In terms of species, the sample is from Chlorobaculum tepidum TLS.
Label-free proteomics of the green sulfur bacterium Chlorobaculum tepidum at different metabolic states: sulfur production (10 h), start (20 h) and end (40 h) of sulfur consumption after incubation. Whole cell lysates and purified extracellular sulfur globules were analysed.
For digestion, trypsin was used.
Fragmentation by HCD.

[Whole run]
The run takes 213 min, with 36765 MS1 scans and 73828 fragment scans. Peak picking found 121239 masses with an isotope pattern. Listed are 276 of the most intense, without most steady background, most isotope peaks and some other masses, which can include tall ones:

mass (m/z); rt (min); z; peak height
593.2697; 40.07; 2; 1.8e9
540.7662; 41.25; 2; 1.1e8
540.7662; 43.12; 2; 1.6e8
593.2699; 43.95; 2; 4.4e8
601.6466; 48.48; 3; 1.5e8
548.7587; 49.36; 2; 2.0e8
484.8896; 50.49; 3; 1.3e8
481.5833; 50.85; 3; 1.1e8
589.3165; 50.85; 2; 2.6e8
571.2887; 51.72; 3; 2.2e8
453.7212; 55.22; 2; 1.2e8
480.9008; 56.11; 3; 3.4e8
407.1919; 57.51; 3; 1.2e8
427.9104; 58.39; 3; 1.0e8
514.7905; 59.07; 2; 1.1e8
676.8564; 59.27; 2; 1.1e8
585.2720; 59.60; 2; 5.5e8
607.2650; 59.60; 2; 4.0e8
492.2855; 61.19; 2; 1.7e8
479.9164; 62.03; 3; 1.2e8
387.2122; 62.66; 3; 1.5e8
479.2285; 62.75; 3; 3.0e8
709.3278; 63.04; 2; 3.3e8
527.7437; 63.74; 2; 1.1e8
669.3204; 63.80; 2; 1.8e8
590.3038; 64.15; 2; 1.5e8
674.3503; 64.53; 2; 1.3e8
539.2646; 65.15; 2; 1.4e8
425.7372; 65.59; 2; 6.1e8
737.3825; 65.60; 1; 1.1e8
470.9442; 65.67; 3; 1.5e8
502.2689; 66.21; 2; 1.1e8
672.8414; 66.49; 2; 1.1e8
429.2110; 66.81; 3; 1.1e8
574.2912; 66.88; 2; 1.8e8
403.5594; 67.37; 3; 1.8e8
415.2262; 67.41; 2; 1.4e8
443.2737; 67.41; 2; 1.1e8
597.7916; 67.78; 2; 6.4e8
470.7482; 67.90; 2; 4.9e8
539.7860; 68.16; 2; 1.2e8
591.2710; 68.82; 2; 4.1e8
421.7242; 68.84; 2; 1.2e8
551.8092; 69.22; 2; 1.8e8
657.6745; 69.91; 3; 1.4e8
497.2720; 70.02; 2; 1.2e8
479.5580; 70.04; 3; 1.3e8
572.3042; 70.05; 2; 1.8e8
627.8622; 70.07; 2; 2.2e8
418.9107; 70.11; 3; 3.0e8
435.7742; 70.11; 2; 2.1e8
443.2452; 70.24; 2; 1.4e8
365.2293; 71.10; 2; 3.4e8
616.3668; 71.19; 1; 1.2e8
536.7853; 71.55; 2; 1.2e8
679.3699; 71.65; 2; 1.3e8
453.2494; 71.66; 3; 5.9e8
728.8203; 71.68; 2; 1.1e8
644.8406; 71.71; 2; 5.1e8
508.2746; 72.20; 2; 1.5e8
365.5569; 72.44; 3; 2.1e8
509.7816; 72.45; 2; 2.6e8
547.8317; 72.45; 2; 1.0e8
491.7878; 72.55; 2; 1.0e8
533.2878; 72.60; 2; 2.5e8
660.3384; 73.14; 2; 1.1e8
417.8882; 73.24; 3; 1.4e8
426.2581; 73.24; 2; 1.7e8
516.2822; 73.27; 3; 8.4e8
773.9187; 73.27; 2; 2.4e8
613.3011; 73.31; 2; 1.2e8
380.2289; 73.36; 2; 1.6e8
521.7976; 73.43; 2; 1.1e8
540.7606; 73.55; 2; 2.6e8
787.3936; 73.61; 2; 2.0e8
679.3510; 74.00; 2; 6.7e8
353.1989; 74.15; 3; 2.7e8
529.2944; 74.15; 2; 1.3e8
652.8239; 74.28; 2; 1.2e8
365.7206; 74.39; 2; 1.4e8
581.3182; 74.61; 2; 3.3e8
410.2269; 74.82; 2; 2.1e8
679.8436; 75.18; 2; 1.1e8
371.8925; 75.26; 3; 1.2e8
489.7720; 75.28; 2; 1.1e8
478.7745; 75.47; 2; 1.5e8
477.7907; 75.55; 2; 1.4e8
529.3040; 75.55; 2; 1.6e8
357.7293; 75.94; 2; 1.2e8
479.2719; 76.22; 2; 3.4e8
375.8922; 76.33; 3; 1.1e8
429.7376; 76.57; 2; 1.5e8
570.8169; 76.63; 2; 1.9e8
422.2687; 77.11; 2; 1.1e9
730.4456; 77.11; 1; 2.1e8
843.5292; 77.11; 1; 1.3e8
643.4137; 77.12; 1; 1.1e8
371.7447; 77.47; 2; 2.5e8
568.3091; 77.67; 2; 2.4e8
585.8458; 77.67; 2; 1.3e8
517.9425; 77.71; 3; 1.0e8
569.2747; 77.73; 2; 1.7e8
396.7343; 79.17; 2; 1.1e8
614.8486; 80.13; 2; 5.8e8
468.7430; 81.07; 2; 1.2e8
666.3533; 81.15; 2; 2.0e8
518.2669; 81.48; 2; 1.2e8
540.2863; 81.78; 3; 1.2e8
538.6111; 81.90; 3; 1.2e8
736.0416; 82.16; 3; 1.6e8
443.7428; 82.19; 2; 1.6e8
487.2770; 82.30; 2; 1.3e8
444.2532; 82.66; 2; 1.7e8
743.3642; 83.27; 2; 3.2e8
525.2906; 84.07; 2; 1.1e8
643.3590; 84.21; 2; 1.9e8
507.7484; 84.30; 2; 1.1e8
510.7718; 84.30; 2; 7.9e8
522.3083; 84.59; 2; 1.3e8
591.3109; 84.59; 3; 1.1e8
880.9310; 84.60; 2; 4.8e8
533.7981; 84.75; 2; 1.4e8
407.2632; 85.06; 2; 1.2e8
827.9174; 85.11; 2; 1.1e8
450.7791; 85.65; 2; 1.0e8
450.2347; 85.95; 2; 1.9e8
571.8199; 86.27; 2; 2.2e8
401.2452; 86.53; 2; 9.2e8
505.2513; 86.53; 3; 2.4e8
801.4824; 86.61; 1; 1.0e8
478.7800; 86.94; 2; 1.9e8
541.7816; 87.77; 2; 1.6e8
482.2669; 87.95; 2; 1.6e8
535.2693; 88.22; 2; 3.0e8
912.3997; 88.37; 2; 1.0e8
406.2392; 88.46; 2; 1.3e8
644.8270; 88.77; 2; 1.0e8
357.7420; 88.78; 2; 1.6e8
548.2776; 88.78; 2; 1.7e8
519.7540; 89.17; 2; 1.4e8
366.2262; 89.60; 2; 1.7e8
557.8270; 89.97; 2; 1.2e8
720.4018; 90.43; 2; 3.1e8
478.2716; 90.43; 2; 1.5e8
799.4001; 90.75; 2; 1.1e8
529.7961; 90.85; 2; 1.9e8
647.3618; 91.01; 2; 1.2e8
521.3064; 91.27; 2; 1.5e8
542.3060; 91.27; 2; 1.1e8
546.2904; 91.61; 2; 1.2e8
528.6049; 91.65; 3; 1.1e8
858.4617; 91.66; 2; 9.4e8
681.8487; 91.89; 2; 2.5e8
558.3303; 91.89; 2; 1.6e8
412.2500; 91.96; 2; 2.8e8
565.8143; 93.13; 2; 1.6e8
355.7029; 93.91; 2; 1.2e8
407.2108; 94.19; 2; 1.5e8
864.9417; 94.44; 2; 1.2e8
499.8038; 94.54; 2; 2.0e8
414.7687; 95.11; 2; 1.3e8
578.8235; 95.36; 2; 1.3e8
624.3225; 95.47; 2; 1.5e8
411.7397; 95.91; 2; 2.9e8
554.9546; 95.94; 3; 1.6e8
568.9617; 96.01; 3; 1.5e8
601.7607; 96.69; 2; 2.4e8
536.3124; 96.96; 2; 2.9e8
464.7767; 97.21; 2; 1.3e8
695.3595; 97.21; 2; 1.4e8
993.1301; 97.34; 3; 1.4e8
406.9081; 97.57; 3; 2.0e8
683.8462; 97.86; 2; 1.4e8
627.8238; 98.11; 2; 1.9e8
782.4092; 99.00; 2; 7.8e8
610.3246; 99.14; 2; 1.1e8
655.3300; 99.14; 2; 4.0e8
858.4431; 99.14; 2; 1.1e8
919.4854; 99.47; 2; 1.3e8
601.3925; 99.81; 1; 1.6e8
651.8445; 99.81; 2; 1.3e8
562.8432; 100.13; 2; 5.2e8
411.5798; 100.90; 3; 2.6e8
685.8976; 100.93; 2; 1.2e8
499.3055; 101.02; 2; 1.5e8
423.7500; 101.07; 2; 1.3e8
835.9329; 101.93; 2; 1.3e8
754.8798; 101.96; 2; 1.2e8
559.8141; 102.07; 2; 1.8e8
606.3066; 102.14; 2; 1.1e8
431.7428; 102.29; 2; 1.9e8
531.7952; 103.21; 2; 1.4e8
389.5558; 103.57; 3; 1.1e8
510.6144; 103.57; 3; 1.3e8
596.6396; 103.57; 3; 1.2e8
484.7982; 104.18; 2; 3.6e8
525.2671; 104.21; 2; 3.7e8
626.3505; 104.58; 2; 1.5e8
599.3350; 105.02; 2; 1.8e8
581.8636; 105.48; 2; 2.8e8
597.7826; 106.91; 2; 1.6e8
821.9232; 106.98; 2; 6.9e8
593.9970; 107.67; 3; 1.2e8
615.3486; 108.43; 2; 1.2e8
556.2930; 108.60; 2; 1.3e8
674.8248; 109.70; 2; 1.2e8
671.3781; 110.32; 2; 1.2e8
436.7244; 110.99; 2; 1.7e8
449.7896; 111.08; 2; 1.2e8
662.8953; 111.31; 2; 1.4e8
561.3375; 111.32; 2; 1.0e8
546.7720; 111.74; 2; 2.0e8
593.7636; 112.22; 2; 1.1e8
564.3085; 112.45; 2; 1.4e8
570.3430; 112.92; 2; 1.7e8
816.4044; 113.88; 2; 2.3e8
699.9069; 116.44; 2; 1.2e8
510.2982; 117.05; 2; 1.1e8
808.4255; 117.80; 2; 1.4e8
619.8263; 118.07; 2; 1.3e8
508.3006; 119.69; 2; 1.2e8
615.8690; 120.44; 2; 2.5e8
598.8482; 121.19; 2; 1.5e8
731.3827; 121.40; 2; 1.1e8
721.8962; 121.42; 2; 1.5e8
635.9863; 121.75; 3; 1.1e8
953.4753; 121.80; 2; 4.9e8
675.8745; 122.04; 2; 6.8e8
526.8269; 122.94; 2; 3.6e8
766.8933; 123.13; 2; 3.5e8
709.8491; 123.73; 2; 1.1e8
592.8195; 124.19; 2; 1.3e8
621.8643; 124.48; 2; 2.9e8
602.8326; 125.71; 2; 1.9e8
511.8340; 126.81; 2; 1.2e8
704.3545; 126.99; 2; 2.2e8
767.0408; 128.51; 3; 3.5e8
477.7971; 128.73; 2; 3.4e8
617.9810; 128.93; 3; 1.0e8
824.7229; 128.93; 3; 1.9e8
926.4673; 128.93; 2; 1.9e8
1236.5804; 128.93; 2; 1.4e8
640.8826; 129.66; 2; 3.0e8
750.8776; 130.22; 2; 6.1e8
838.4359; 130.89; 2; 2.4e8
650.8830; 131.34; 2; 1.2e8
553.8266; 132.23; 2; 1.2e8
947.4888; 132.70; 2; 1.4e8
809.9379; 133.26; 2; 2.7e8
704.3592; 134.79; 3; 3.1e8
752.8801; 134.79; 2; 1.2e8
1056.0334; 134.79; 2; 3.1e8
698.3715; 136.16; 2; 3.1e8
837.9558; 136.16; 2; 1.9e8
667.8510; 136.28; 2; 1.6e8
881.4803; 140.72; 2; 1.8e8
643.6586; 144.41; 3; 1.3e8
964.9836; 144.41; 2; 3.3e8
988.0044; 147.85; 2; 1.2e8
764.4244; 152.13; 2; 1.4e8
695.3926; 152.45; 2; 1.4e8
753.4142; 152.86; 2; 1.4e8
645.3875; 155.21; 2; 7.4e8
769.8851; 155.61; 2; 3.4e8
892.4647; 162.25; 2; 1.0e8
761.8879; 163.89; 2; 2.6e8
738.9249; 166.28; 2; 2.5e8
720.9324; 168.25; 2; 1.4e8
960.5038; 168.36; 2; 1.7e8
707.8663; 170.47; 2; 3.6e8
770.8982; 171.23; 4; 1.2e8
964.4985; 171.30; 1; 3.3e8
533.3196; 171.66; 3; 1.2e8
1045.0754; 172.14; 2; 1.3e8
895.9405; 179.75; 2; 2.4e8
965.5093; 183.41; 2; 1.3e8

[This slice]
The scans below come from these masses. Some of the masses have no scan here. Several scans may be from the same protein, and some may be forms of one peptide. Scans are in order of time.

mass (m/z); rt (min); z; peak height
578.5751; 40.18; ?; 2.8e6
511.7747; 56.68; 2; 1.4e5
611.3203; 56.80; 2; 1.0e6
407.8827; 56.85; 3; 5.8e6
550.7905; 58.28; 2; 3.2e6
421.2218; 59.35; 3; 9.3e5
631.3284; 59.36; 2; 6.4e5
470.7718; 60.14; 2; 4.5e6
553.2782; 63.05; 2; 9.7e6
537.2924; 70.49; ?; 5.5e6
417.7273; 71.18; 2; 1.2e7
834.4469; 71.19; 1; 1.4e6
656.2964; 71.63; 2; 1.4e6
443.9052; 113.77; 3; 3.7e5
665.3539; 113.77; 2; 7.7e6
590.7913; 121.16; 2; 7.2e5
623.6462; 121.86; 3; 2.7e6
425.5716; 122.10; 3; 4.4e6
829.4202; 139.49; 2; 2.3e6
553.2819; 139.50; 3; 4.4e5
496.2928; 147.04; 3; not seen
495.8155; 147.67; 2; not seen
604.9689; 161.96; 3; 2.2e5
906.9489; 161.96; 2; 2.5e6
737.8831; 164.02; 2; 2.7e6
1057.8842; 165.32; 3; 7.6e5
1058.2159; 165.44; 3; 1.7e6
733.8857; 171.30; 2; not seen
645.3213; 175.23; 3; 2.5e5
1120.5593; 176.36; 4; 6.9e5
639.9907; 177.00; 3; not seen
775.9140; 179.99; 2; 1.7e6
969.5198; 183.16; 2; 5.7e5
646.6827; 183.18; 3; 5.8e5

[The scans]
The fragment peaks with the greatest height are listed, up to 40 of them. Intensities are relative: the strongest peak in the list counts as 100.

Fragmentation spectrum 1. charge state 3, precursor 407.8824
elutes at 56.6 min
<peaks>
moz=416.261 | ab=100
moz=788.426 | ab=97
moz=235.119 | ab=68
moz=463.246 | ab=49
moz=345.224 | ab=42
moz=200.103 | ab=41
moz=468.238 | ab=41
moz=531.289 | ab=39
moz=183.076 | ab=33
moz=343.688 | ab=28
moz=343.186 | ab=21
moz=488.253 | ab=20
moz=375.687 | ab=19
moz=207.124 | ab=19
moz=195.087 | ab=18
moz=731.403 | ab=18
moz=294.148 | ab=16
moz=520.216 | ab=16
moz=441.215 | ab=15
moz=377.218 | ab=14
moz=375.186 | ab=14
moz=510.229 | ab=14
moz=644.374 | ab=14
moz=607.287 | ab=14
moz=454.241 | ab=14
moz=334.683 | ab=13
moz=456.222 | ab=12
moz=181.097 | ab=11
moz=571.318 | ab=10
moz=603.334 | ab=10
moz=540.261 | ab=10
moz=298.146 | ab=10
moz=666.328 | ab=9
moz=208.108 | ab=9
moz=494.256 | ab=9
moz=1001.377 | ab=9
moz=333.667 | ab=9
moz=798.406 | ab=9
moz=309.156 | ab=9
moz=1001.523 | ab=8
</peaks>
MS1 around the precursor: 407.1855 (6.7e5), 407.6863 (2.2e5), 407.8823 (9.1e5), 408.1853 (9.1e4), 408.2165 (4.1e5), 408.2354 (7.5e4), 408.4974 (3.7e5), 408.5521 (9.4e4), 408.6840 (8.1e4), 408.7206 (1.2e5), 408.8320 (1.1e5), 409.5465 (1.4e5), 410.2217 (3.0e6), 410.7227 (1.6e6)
Explained peaks:
416.26  y4+
788.43  y8+
235.12  int(PH)
463.25  y9++
345.22  y3+
200.10  b2+
531.29  y5+
183.08  b2-NH3+
207.12  int(PH-CO)
195.09  int(HG)
731.40  y7+
644.37  y6+
607.29  int(PHGSLD)
454.24  y9-H2O++
Proposed peptide: AQPHGSLDAGLR
Posterior probability: 99%

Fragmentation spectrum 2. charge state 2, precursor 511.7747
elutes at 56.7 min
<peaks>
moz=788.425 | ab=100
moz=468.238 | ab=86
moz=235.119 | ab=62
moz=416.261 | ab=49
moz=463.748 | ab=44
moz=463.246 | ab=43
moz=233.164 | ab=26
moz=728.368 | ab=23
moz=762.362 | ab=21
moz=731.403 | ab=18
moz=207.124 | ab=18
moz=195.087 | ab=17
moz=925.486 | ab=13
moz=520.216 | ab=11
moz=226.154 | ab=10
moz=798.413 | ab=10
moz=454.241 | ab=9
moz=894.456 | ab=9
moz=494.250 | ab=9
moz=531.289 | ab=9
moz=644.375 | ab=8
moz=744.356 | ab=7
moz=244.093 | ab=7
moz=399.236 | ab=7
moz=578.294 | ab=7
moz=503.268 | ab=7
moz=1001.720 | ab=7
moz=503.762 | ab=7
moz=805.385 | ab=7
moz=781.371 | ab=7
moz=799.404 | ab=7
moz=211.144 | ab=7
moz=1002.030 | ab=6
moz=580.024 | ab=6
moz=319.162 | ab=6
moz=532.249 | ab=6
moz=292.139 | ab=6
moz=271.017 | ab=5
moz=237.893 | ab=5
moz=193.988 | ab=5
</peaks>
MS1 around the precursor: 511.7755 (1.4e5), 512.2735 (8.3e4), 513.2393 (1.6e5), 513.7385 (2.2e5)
Compared with scan 1, the neutral mass is about 199.09 Da lighter. Recurring here: that scan's y4+, y5+, y6+, y7+, y8+ and y9++.
Explained peaks:
788.43  y8+
235.12  b2+
416.26  y4+
463.75  y9++ M+1
463.25  y9++
731.40  y7+
207.12  a2+
195.09  int(HG)
925.49  y9+
454.24  y9-H2O++
531.29  y5+
644.38  y6+
244.09  int(DAG)
399.24  y4-NH3+
292.14  b3+
Proposed peptide: PHGSLDAGLR
Posterior probability: 99%

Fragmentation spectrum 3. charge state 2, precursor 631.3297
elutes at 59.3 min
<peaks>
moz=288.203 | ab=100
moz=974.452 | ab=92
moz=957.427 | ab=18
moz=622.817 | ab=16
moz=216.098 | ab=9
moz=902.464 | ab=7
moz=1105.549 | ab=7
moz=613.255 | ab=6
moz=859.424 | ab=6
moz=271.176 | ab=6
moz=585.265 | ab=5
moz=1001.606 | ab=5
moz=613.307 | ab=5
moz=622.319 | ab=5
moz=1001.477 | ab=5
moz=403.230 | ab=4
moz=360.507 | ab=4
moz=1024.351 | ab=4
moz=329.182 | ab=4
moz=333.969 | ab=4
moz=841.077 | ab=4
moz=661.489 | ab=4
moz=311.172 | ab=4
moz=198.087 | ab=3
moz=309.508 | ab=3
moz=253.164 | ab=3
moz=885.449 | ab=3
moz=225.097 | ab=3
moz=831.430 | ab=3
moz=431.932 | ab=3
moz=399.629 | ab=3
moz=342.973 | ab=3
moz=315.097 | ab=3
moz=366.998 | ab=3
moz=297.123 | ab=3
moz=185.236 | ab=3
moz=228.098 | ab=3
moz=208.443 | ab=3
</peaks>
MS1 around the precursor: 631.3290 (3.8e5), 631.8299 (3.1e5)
Explained peaks:
288.20  y2+
974.45  b9+
957.43  b9-NH3+
622.82  p-NH3++
216.10  int(SQ)
1105.55  y10+
859.42  b8+
271.18  y2-NH3+
622.32  p-H2O++
403.23  y3+
329.18  int(QSL)
311.17  int(QSL-H2O)
198.09  int(SQ-H2O)
831.43  a8+
Proposed peptide: RTGSQSLEDLR
Posterior probability: 90%

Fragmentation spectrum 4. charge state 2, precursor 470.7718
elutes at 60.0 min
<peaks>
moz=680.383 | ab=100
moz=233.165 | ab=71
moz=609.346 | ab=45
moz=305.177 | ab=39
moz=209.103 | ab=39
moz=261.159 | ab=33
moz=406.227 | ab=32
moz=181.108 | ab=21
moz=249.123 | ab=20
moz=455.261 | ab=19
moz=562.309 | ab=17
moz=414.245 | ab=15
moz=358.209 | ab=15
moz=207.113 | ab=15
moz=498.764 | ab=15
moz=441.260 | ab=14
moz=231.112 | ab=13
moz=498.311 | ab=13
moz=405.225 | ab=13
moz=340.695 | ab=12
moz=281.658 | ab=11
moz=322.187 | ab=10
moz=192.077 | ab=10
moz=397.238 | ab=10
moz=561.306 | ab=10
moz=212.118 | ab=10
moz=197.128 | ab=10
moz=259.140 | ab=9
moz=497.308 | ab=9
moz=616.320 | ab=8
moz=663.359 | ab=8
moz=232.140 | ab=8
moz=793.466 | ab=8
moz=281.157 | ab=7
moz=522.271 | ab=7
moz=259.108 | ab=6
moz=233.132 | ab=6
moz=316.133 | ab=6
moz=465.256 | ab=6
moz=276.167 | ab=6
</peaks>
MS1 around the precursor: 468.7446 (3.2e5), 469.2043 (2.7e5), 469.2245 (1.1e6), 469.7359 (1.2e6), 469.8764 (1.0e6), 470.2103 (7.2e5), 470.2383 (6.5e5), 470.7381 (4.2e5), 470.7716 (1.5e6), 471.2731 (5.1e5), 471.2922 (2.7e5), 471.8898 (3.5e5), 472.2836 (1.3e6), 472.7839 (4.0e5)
Explained peaks:
680.38  y6+
233.17  a2+
609.35  y5+
305.18  y5++
209.10  int(AH)
261.16  b2+
181.11  int(AH-CO)
455.26  y4-NH3+
358.21  y3-NH3+
405.23  int(AHPV)
340.70  y6++
322.19  int(LAH)
397.24  y7++
197.13  int(PV)
259.14  y2-NH3+
663.36  y6-NH3+
793.47  y7+
276.17  y2+
Proposed peptide: FLAHPVTR
Posterior probability: 99%

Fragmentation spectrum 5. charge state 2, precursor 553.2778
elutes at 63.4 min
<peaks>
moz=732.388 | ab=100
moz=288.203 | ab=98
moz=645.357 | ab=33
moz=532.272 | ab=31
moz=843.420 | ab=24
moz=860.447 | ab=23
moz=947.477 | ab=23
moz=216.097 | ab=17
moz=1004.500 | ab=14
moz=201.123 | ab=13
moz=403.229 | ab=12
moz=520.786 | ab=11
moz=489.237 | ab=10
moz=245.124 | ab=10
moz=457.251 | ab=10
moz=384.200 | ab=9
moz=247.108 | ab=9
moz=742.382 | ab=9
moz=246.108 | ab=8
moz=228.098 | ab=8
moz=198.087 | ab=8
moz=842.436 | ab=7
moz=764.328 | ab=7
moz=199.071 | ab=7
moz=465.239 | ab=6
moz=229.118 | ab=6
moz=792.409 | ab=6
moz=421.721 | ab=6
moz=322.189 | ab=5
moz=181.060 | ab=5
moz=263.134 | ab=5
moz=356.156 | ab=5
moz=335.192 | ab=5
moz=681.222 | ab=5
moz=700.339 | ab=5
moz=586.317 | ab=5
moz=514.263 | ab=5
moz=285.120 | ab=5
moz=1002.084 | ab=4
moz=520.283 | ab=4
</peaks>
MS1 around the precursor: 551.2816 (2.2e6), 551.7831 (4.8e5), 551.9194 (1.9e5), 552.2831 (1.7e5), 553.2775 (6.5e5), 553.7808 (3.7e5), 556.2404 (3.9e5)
Explained peaks:
732.39  y6+
288.20  y2+
645.36  y5+
532.27  y4+
843.42  y7-NH3+
860.45  y7+
947.48  y8+
216.10  int(SQ)
1004.50  y9+
201.12  int(SL)
403.23  y3+
246.11  b3+
228.10  b3-H2O+
198.09  int(SQ-H2O)
842.44  y7-H2O+
465.24  y8-H2O++
229.12  int(DL)
421.72  y7-H2O++
356.16  b4-H2O+
514.26  y4-H2O+
Proposed peptide: TGSQSLEDLR
Posterior probability: 99%

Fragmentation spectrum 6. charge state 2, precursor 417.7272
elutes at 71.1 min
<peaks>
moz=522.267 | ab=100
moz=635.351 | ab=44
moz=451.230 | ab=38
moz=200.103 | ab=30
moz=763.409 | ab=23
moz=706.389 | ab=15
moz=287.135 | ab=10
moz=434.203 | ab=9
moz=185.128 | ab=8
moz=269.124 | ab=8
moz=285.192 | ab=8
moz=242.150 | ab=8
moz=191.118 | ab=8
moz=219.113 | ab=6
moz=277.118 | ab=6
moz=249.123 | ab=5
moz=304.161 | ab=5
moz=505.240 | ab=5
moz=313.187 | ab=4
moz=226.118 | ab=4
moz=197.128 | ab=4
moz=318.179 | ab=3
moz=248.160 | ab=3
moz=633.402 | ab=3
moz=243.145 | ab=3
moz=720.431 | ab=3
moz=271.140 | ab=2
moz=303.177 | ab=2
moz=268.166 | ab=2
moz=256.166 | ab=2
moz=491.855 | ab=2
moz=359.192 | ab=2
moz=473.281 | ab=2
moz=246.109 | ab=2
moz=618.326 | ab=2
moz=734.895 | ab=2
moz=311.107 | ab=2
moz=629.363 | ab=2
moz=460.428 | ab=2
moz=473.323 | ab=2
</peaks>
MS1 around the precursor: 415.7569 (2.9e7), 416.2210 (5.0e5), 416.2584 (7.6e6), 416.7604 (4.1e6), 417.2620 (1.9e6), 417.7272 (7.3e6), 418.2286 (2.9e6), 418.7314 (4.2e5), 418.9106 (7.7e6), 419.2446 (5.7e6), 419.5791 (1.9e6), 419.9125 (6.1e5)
Explained peaks:
522.27  y4+
635.35  y5+
451.23  y3+
200.10  b3+
763.41  y7+
706.39  y6+
287.14  y2-NH3+
434.20  y3-NH3+
185.13  int(AL)
285.19  a4+
242.15  int(GAL)
191.12  int(AF-CO)
219.11  int(AF)
277.12  int(FE)
249.12  int(FE-CO)
304.16  y2+
505.24  y4-NH3+
313.19  b4+
318.18  y5++
256.17  int(ALA)
618.33  y5-NH3+
Proposed peptide: AGALAFER
Posterior probability: 99%

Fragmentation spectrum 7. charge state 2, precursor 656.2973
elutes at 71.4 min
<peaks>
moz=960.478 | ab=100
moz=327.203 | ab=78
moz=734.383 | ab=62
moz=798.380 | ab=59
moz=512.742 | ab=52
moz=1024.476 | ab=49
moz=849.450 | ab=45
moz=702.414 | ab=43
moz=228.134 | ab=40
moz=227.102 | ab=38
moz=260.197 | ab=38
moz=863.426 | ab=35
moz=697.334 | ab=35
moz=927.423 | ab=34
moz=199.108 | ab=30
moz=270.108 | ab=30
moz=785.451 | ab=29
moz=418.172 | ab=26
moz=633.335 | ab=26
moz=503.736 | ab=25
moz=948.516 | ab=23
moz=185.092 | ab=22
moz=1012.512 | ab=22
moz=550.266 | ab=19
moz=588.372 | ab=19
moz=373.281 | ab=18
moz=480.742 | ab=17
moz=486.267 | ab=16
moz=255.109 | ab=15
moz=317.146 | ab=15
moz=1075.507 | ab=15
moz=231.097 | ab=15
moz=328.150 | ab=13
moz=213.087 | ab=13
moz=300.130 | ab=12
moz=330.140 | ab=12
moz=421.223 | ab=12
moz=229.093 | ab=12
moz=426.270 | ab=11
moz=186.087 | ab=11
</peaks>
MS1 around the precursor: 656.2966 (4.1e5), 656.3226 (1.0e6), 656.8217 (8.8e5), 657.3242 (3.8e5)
Explained peaks:
960.48  y8-CH4SO+
734.38  y6-CH4SO+
798.38  y6+
512.74  y8++
1024.48  y8+
863.43  y7-CH4SO+
697.33  y5+
927.42  y7+
270.11  b3-H2O+
633.34  y5-CH4SO+
503.74  y8-H2O++
550.27  y4+
480.74  y8-CH4SO++
486.27  y4-CH4SO+
1075.51  y9-CH4SO+
328.15  int(PET)
421.22  y3+
Proposed peptide: ATDPETFEVM[Oxidation]R
Posterior probability: 99%
Probable co-eluting peptide: AGGNYM[Oxidation]NSQLIK (2+), giving b3+ 186.09, y2+ 260.20, b4+ 300.13, y3+ 373.28, y5+ 588.37, y6+ 702.41, y7+ 849.45, y8+ 1012.51

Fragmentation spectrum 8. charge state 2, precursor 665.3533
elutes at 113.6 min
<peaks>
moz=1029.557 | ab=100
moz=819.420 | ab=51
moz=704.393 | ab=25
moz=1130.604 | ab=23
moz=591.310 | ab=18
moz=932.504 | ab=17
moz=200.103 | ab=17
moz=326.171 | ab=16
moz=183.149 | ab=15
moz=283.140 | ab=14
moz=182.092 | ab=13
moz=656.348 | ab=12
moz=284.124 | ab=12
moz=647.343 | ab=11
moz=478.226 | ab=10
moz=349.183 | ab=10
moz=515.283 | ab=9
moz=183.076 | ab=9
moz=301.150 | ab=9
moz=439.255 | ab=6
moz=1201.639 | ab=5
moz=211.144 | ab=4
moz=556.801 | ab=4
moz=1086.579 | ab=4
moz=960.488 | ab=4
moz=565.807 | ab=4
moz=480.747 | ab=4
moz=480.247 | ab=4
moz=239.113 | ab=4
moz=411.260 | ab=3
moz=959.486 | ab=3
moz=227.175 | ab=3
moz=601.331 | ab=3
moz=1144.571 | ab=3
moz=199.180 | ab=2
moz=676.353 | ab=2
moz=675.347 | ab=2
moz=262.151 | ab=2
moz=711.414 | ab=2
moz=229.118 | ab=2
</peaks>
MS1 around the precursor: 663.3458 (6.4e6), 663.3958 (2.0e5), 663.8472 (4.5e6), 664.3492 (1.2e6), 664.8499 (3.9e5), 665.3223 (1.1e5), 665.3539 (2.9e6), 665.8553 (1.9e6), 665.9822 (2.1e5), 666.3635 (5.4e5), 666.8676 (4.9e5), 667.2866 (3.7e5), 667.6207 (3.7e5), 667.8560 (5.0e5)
Explained peaks:
1029.56  y9+
819.42  y7+
704.39  y6+
1130.60  y10+
591.31  y5+
932.50  y8+
200.10  b2+
326.17  int(PID)
183.15  int(PI-CO)
283.14  b3-H2O+
182.09  b2-H2O+
656.35  p-H2O++
284.12  b3-NH3+
478.23  y4+
349.18  y3+
515.28  y9++
183.08  b2-NH3+
301.15  b3+
439.26  int(PIDI)
1201.64  y11+
211.14  int(PI)
556.80  y10-H2O++
565.81  y10++
227.18  int(II)
199.18  int(II-CO)
262.15  y2+
229.12  int(ID)
Proposed peptide: QATPIDIIESSR
Posterior probability: 99%

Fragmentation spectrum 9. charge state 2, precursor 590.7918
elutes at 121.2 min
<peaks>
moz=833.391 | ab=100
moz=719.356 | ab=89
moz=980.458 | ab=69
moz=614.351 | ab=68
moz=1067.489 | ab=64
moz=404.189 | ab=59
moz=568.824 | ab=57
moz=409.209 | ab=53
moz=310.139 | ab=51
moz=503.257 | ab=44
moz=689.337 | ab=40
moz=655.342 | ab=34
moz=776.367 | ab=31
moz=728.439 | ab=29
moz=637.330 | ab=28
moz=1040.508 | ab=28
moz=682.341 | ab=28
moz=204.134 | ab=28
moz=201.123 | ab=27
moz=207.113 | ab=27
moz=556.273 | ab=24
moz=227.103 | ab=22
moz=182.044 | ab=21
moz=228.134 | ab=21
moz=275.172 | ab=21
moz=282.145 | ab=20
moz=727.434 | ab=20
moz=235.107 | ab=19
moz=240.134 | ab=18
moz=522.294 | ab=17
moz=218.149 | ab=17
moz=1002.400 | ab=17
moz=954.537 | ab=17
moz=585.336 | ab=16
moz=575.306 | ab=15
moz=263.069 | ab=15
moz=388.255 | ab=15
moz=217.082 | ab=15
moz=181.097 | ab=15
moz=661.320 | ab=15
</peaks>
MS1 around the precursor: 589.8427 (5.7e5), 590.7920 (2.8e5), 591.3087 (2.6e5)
Explained peaks:
833.39  y8+
980.46  y9+
1067.49  y10+
404.19  y4+
503.26  y5+
689.34  y6+
776.37  y7+
201.12  b2+
Proposed peptide: LSFGSWVGGDR
Posterior probability: 99%

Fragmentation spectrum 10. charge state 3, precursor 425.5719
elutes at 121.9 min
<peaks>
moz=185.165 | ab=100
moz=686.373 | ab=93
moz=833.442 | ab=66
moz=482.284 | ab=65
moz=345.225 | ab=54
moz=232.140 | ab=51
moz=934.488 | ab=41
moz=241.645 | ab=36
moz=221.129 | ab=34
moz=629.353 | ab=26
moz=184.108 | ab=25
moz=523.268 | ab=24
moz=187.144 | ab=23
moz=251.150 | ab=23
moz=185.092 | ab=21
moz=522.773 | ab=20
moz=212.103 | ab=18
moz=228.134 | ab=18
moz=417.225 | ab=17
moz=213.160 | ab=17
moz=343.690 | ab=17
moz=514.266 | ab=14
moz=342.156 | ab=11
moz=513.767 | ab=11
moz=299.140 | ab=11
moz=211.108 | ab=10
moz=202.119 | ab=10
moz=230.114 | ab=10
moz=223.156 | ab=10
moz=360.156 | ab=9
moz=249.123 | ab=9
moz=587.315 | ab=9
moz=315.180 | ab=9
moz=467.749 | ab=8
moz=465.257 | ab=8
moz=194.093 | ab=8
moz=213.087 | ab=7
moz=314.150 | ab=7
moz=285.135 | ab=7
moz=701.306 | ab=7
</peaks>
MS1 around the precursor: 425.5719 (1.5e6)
Explained peaks:
185.17  a2+
686.37  y6+
833.44  y7+
482.28  y4+
345.23  y3+
232.14  y2+
934.49  y8+
241.65  y4++
221.13  int(TF-CO)
629.35  y5+
523.27  y9-NH3++
251.15  int(HL)
522.77  y9-H2O++
212.10  int(QT-H2O)
228.13  int(VQ)
417.23  y7++
213.16  b2+
343.69  y6++
342.16  int(GFH)
202.12  int(QT-CO)
230.11  int(QT)
223.16  int(HL-CO)
249.12  int(TF)
315.18  y5++
467.75  y8++
465.26  y4-NH3+
285.14  int(FH)
Proposed peptide: IVQTFGFHLGR
Posterior probability: 99%

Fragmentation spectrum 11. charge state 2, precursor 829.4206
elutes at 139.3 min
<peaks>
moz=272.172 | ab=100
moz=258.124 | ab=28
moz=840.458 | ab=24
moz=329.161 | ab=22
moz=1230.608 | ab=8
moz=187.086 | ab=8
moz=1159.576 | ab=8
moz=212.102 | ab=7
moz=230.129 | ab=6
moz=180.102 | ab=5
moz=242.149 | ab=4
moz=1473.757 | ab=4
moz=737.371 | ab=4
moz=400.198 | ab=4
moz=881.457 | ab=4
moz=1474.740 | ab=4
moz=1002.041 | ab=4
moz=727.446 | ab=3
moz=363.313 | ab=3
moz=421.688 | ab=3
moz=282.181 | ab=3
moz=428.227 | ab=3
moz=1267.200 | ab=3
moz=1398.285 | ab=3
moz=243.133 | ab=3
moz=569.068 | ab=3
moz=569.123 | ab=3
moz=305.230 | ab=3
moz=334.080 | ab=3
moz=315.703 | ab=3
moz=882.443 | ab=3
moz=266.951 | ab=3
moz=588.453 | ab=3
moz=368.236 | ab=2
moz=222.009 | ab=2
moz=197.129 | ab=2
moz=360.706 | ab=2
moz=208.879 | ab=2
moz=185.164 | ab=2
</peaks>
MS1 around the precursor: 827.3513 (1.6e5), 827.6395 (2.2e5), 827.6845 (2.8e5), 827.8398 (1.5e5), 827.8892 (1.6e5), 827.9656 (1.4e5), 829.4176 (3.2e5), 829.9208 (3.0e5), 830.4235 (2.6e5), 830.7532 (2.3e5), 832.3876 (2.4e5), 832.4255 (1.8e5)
Explained peaks:
272.17  y2+
258.12  b2+
840.46  y8+
329.16  b3+
1230.61  y12+
1159.58  y11+
230.13  a2+
242.15  int(AVA)
282.18  int(PAI)
428.23  b4+
Proposed peptide: AWAVAGFDPAITADPR
Posterior probability: 90%

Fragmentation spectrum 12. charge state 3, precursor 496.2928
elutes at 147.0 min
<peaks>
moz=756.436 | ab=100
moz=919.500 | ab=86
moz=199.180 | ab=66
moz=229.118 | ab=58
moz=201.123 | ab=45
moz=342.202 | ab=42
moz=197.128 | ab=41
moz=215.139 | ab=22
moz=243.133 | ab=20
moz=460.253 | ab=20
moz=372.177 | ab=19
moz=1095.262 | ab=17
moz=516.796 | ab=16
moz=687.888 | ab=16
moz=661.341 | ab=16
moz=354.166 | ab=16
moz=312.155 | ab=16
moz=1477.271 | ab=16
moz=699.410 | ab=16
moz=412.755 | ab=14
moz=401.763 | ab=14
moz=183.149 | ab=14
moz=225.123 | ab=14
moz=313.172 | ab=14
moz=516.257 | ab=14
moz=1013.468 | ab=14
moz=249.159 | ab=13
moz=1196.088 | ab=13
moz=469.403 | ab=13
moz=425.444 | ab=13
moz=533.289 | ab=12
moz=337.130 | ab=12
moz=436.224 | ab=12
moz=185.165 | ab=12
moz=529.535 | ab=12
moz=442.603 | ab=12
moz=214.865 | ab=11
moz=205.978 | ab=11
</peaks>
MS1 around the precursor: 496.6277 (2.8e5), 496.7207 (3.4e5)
Explained peaks:
756.44  y7+
919.50  y8+
199.18  a2+
342.20  b3+
460.25  y8++
516.80  y9++
699.41  y6+
Proposed peptide: LLDLLYGGPLREK
Posterior probability: 90%

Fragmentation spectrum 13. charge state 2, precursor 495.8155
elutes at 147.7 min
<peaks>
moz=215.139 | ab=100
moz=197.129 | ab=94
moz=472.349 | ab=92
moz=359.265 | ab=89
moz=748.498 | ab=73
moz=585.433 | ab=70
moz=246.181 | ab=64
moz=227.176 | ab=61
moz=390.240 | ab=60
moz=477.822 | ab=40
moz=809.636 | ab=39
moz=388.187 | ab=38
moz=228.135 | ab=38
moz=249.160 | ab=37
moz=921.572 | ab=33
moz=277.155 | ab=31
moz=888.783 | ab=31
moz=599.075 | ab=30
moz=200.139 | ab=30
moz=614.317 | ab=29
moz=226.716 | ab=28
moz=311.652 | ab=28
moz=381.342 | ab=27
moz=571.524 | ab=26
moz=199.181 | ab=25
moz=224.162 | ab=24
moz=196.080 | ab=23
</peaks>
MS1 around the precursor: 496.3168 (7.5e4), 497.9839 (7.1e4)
Explained peaks:
215.14  a2+
472.35  y4+
359.27  y3+
748.50  y6+
585.43  y5+
246.18  y2+
227.18  int(LL)
390.24  int(LYL)
388.19  b3-H2O+
249.16  int(LY-CO)
277.16  int(LY)
199.18  int(LL-CO)
Proposed peptide: ELYLLLVK
Posterior probability: 99%

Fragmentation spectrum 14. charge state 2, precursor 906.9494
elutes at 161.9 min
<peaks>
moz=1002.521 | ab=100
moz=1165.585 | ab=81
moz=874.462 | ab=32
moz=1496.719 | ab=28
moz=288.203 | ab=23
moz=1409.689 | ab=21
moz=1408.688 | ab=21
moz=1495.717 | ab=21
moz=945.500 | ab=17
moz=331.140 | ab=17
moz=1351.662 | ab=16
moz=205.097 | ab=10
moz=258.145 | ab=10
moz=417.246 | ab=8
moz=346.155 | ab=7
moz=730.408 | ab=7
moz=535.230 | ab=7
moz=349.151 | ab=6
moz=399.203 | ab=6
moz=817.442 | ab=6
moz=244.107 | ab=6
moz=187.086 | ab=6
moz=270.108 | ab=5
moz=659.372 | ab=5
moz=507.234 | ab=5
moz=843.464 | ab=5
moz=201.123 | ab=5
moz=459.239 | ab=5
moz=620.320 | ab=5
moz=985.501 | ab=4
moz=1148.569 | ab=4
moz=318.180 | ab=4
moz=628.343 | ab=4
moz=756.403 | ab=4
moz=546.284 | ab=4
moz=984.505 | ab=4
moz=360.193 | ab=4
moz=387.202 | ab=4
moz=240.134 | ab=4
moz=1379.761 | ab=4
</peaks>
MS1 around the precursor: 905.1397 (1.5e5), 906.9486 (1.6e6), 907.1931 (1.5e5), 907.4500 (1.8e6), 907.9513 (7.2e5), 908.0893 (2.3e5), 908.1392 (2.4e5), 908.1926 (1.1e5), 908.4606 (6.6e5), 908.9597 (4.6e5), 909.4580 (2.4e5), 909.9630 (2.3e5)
Explained peaks:
1002.52  y10+
1165.59  y11+
874.46  y8+
1496.72  y14+ M+1
288.20  y2+
1409.69  y13+ M+1
1408.69  y13+
1495.72  y14+
945.50  y9+
331.14  int(SGW)
1351.66  y12+
205.10  b2+
258.15  int(GIS)
417.25  y3+
730.41  y6+
349.15  int(YGAG)
817.44  y7+
244.11  int(GW)
187.09  b2-H2O+
659.37  y5+
201.12  int(IS)
985.50  y10-NH3+
318.18  b3+
546.28  y4+
984.51  y10-H2O+
387.20  b4-H2O+
240.13  int(GIS-H2O)
Proposed peptide: FGISGWYGAGSALEELR
Posterior probability: 99%

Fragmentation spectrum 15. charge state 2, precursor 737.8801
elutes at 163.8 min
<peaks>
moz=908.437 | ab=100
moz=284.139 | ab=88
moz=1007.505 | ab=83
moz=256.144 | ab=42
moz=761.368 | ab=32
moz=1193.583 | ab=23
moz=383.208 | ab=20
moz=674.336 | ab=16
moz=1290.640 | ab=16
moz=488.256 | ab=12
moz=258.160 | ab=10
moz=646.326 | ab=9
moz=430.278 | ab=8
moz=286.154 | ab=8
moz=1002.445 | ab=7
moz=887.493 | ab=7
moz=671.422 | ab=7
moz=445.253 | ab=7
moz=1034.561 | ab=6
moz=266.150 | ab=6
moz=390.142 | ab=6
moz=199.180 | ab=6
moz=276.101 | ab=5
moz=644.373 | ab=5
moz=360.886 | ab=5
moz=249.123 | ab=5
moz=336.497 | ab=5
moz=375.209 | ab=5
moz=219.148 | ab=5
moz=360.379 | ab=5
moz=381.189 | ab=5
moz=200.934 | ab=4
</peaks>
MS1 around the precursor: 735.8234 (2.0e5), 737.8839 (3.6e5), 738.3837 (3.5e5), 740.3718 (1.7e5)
Explained peaks:
908.44  y7+
284.14  int(PW)
1007.51  y8+
256.14  int(PW-CO)
761.37  y6+
1193.58  y9+
383.21  int(PWV)
674.34  y5+
1290.64  y10+
488.26  y4+
258.16  int(WV-CO)
286.15  int(WV)
381.19  y6++
Proposed peptide: AIPWVFSWNQAR
Posterior probability: 99%

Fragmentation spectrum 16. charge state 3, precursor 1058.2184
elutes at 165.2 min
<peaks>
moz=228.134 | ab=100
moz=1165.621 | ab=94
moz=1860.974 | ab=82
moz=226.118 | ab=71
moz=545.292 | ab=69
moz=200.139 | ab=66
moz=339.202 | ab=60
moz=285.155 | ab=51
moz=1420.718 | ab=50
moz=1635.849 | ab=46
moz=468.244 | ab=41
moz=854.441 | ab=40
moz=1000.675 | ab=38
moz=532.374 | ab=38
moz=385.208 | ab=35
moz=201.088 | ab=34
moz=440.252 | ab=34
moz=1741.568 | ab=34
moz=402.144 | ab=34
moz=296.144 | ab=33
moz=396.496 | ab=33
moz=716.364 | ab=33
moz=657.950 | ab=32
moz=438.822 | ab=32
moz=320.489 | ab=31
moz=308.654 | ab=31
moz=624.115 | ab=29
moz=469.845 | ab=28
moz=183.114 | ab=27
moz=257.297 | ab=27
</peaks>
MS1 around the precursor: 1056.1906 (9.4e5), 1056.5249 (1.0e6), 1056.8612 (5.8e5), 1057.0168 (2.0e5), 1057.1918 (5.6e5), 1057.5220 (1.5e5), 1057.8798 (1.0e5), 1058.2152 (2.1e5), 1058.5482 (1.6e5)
Explained peaks:
228.13  b2+
1165.62  y11+
1860.97  y17+
226.12  int(PQ)
545.29  y5+
200.14  a2+
339.20  int(LPQ)
285.16  b3+
1635.85  y15+
468.24  b5-NH3+
854.44  y8+
385.21  int(AEIA)
201.09  int(EA)
Proposed peptide: NLGVTEAEIAAELPQIEVEPTLTAHPTEAK with an M+1 precursor
Posterior probability: 60%

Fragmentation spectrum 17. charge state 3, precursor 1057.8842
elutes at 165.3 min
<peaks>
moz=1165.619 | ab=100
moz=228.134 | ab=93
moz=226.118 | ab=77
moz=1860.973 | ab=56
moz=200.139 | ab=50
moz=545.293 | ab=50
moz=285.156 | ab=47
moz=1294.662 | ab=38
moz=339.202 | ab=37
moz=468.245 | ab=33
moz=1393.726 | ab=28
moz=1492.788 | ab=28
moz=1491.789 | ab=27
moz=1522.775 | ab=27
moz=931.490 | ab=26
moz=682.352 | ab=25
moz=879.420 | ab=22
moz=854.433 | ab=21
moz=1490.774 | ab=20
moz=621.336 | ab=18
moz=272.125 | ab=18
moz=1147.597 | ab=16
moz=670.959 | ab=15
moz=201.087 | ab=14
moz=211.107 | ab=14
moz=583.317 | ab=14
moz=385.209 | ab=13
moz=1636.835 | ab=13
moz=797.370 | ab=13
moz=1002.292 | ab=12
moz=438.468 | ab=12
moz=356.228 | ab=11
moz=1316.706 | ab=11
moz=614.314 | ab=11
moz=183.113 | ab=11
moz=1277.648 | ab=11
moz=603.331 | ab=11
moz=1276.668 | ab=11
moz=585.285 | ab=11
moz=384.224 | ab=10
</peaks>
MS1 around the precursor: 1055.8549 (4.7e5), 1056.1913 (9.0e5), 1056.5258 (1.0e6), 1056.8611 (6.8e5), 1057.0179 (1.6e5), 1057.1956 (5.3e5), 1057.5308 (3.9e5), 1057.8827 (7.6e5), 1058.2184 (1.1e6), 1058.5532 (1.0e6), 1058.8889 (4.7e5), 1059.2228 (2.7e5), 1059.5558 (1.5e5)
Explained peaks:
1165.62  y11+
228.13  b2+
226.12  int(PQ)
1860.97  y17+
200.14  a2+
545.29  y5+
285.16  b3+
1294.66  y12+
339.20  int(LPQ)
468.25  b5-NH3+
1393.73  y13+
1522.78  y14+
682.35  y6+
854.43  y8+
621.34  int(PTLTAH)
272.13  int(AAE)
201.09  int(EA)
211.11  b2-NH3+
583.32  y11++
385.21  int(AEIA)
797.37  b8-NH3+
356.23  a4+
614.31  b6+
384.22  b4+
Proposed peptide: NLGVTEAEIAAELPQIEVEPTLTAHPTEAK
Posterior probability: 90%

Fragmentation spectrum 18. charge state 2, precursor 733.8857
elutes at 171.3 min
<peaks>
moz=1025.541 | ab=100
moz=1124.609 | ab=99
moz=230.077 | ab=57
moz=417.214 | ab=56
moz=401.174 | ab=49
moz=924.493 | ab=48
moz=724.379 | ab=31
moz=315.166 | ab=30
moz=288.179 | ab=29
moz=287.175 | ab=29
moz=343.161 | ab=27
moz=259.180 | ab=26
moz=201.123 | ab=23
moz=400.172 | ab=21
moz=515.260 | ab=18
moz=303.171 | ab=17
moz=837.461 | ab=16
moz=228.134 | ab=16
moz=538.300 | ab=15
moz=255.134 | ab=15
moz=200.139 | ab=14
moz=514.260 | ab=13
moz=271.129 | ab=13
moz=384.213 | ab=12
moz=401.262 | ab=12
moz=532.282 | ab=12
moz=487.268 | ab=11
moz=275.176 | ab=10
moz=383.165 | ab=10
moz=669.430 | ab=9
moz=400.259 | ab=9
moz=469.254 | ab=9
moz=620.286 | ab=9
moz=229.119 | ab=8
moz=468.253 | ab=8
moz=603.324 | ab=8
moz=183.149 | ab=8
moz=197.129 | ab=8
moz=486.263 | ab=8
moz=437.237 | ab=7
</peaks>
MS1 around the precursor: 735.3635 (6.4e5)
Explained peaks:
1025.54  y8+
1124.61  y9+
230.08  b3+
924.49  y7+
724.38  y5+
315.17  a4+
343.16  b4+
201.12  int(VT)
837.46  y6+
228.13  int(GGI)
538.30  y4+
Proposed peptide: DGGIVTSLWSLYR
Posterior probability: 99%

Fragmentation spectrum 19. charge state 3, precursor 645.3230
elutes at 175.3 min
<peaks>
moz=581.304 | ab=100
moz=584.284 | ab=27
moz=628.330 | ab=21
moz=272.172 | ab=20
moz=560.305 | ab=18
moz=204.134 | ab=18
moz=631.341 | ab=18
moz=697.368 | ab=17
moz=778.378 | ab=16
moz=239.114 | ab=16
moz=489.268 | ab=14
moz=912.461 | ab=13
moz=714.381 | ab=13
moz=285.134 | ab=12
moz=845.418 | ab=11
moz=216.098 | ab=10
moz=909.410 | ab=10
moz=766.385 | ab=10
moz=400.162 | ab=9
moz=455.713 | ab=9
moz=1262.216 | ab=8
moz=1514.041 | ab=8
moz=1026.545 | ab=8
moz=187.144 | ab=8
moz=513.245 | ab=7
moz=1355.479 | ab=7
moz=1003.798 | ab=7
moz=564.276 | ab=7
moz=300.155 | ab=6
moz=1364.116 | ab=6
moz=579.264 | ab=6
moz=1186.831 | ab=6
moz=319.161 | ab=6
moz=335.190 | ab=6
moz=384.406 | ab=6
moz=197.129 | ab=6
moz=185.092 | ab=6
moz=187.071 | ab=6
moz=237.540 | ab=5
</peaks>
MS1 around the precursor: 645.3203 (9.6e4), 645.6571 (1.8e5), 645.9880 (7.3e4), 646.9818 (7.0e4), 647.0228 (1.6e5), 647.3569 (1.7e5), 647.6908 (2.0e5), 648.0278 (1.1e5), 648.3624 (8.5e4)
Explained peaks:
584.28  b5+
560.31  y6+
204.13  y2+
631.34  y7+
697.37  b6+
778.38  y8+
489.27  y5+
912.46  b8+
714.38  y8-CH4SO+
285.13  b2+
845.42  y9-CH4SO+
909.41  y9+
766.39  b7-H2O+
400.16  b3+
513.25  b4+
300.16  int(DLA)
319.16  y3+
Proposed peptide: FHDLALSQLMM[Oxidation]AAGLDGK
Posterior probability: 95%

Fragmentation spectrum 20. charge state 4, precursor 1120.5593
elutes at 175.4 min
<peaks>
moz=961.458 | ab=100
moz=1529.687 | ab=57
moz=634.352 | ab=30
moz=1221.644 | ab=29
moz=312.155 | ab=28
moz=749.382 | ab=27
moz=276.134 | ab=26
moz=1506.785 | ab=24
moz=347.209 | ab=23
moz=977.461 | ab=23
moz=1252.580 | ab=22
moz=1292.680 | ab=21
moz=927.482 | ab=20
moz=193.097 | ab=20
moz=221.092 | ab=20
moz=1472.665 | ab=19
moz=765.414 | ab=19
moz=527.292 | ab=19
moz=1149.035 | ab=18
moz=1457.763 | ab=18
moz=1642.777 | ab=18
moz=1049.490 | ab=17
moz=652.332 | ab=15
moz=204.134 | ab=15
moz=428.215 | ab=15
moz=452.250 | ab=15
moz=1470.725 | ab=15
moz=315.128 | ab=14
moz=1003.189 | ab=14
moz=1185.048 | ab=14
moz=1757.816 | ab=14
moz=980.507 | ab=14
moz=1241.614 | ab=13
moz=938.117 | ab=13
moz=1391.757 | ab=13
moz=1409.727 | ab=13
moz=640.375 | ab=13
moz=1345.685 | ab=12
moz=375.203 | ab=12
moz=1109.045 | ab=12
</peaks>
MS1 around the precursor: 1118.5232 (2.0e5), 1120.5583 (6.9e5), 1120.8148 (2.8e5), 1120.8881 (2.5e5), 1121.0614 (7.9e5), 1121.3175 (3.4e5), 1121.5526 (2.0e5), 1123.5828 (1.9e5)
Explained peaks: no assignments
Proposed peptide: no peptide assigned

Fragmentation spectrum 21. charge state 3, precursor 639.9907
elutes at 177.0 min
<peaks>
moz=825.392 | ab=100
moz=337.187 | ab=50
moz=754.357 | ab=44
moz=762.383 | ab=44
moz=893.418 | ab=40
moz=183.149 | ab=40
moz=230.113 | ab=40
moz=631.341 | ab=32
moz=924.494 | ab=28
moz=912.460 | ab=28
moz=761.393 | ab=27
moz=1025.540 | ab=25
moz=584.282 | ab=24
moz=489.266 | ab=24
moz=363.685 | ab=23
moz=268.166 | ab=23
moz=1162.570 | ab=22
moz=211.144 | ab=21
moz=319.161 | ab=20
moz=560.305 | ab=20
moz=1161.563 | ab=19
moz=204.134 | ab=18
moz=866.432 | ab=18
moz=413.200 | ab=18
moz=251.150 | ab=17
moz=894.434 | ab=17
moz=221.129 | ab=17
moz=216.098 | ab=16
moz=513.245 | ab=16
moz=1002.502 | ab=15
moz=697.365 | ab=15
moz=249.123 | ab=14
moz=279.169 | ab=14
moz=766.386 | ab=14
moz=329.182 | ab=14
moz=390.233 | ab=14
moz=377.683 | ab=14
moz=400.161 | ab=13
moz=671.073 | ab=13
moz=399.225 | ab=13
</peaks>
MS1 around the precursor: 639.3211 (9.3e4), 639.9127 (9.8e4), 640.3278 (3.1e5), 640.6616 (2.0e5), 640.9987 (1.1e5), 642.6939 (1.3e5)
Relative to scan 19, the neutral mass is about 16.00 Da lighter. Recurring here: scan 19's b5+, b6+, b8+, y2+, y3+, y5+, y6+ and y7+. Moved by the same mass: that scan's y8+ to 762.38, y9+ to 893.42.
Explained peaks:
762.38  y8+
893.42  y9+
631.34  y7+
912.46  b8+
1025.54  b9+
584.28  b5+
489.27  y5+
319.16  y3+
560.31  y6+
204.13  y2+
513.25  b4+
697.37  b6+
766.39  b7-H2O+
329.18  int(LSQ)
400.16  b3+
Proposed peptide: FHDLALSQLMMAAGLDGK
Posterior probability: 99%

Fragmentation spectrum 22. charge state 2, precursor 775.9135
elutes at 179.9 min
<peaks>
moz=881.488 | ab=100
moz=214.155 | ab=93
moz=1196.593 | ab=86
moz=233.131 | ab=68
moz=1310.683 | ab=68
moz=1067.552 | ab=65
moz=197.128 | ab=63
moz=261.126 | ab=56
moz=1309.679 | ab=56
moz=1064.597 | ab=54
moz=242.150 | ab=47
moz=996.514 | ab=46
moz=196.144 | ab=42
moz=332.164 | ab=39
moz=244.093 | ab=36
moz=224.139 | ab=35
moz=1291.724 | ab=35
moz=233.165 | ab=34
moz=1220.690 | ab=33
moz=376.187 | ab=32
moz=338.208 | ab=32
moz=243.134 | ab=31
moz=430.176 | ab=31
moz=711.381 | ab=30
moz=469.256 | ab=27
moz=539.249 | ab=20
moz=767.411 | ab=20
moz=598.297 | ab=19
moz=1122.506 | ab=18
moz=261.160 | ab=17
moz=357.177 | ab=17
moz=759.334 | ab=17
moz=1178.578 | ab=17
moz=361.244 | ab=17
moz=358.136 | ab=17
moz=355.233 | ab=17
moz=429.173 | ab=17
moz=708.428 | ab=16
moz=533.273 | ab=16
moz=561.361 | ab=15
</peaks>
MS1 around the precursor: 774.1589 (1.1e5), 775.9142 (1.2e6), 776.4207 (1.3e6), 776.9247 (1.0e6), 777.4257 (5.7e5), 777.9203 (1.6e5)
Explained peaks:
881.49  y7+
214.16  a2+
1196.59  y10+
1310.68  y11+ M+1
1067.55  y9+
1309.68  y11+
242.15  b2+
996.51  y8+
244.09  int(ADG)
224.14  b2-H2O+
338.21  b3-NH3+
243.13  int(IE)
711.38  y5+
469.26  y3+
598.30  y4+
357.18  int(ADGL)
1178.58  y10-H2O+
355.23  b3+
Proposed peptide: QLIEADGLLEFFR
Posterior probability: 99%
Probable co-eluting peptide: M[Oxidation]LAGVGGELFSLLTK (2+), giving b2+ 261.13, b3+ 332.16, y3+ 361.24, y5+ 561.36, y6+ 708.43, y10+ 1064.60, y12+ 1220.69, y13+ 1291.72

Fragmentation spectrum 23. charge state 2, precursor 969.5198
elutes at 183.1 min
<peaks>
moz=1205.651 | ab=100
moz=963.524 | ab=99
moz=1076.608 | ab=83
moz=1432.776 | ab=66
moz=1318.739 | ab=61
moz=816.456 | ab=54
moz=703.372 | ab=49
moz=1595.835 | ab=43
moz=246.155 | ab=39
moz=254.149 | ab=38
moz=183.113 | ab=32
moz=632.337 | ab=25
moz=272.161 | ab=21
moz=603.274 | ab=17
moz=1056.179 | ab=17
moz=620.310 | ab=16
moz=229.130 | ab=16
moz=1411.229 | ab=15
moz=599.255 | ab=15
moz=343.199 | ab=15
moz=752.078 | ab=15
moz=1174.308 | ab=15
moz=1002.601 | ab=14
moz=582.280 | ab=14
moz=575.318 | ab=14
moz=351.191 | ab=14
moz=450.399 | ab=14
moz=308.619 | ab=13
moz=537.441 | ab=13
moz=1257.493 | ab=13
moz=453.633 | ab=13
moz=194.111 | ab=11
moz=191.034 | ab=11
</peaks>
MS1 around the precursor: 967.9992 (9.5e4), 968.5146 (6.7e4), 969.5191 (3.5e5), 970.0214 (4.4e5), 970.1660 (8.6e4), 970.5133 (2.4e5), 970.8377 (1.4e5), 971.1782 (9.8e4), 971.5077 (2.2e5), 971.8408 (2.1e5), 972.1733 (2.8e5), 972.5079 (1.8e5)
Explained peaks:
1205.65  y11+
963.52  y9+
1076.61  y10+
1432.78  y13+
1318.74  y12+
816.46  y8+
703.37  y7+
1595.84  y14+
246.16  y2+
254.15  b3-H2O+
183.11  b2-H2O+
632.34  y6+
272.16  b3+
603.27  b6-NH3+
620.31  b6+
229.13  y2-NH3+
343.20  b4+
575.32  y5+
Proposed peptide: ISAAYNLELFLAGVTEAR
Posterior probability: 99%

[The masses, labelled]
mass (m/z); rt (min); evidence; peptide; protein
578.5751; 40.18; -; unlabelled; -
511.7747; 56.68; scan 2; PHGSLDAGLR; ppc
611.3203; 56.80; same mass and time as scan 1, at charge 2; AQPHGSLDAGLR; ppc
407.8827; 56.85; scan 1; AQPHGSLDAGLR; ppc
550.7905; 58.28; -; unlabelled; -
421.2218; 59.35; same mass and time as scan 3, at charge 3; RTGSQSLEDLR; ppc
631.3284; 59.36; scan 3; RTGSQSLEDLR; ppc
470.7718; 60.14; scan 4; FLAHPVTR; ppc
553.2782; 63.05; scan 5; TGSQSLEDLR; ppc
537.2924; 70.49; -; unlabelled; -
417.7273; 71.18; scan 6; AGALAFER; ppc
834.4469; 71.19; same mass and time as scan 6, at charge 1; AGALAFER; ppc
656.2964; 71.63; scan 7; ATDPETFEVM[Oxidation]R; ppc
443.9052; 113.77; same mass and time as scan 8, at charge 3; QATPIDIIESSR; ppc
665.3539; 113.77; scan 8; QATPIDIIESSR; ppc
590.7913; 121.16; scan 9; LSFGSWVGGDR; ppc
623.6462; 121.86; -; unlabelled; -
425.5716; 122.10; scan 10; IVQTFGFHLGR; ppc
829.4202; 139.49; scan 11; AWAVAGFDPAITADPR; ppc
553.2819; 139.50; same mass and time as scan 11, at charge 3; AWAVAGFDPAITADPR; ppc
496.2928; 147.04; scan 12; LLDLLYGGPLREK; ppc
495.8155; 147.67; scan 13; ELYLLLVK; ppc
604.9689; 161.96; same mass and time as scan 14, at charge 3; FGISGWYGAGSALEELR; ppc
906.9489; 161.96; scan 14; FGISGWYGAGSALEELR; ppc
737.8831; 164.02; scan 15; AIPWVFSWNQAR; ppc
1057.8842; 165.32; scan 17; NLGVTEAEIAAELPQIEVEPTLTAHPTEAK; ppc
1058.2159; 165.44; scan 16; NLGVTEAEIAAELPQIEVEPTLTAHPTEAK with an M+1 precursor (uncertain); ppc, if the peptide is right
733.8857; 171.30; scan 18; DGGIVTSLWSLYR; ppc
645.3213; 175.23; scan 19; FHDLALSQLMM[Oxidation]AAGLDGK; ppc
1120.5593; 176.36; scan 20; unlabelled; -
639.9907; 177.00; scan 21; FHDLALSQLMMAAGLDGK; ppc
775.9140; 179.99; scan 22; QLIEADGLLEFFR; ppc
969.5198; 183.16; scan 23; ISAAYNLELFLAGVTEAR; ppc
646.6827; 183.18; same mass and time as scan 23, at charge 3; ISAAYNLELFLAGVTEAR; ppc

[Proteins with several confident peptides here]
- Scans 1, 2, 3, 4, 5, 6, 7, 8, 9, 10, 11, 12, 13, 14, 15, 17, 18, 19, 21, 22 and 23: 20 peptides of Phosphoenolpyruvate carboxylase (ppc, Q8KBZ2). These scans cover residues 106-135, 145-152, 219-234, 239-249, 313-320, 385-395, 404-421, 538-545, 574-586, 625-636, 652-669, 699-723, 731-781 and 839-851 of its 914 residues. Scan 16 may belong here too.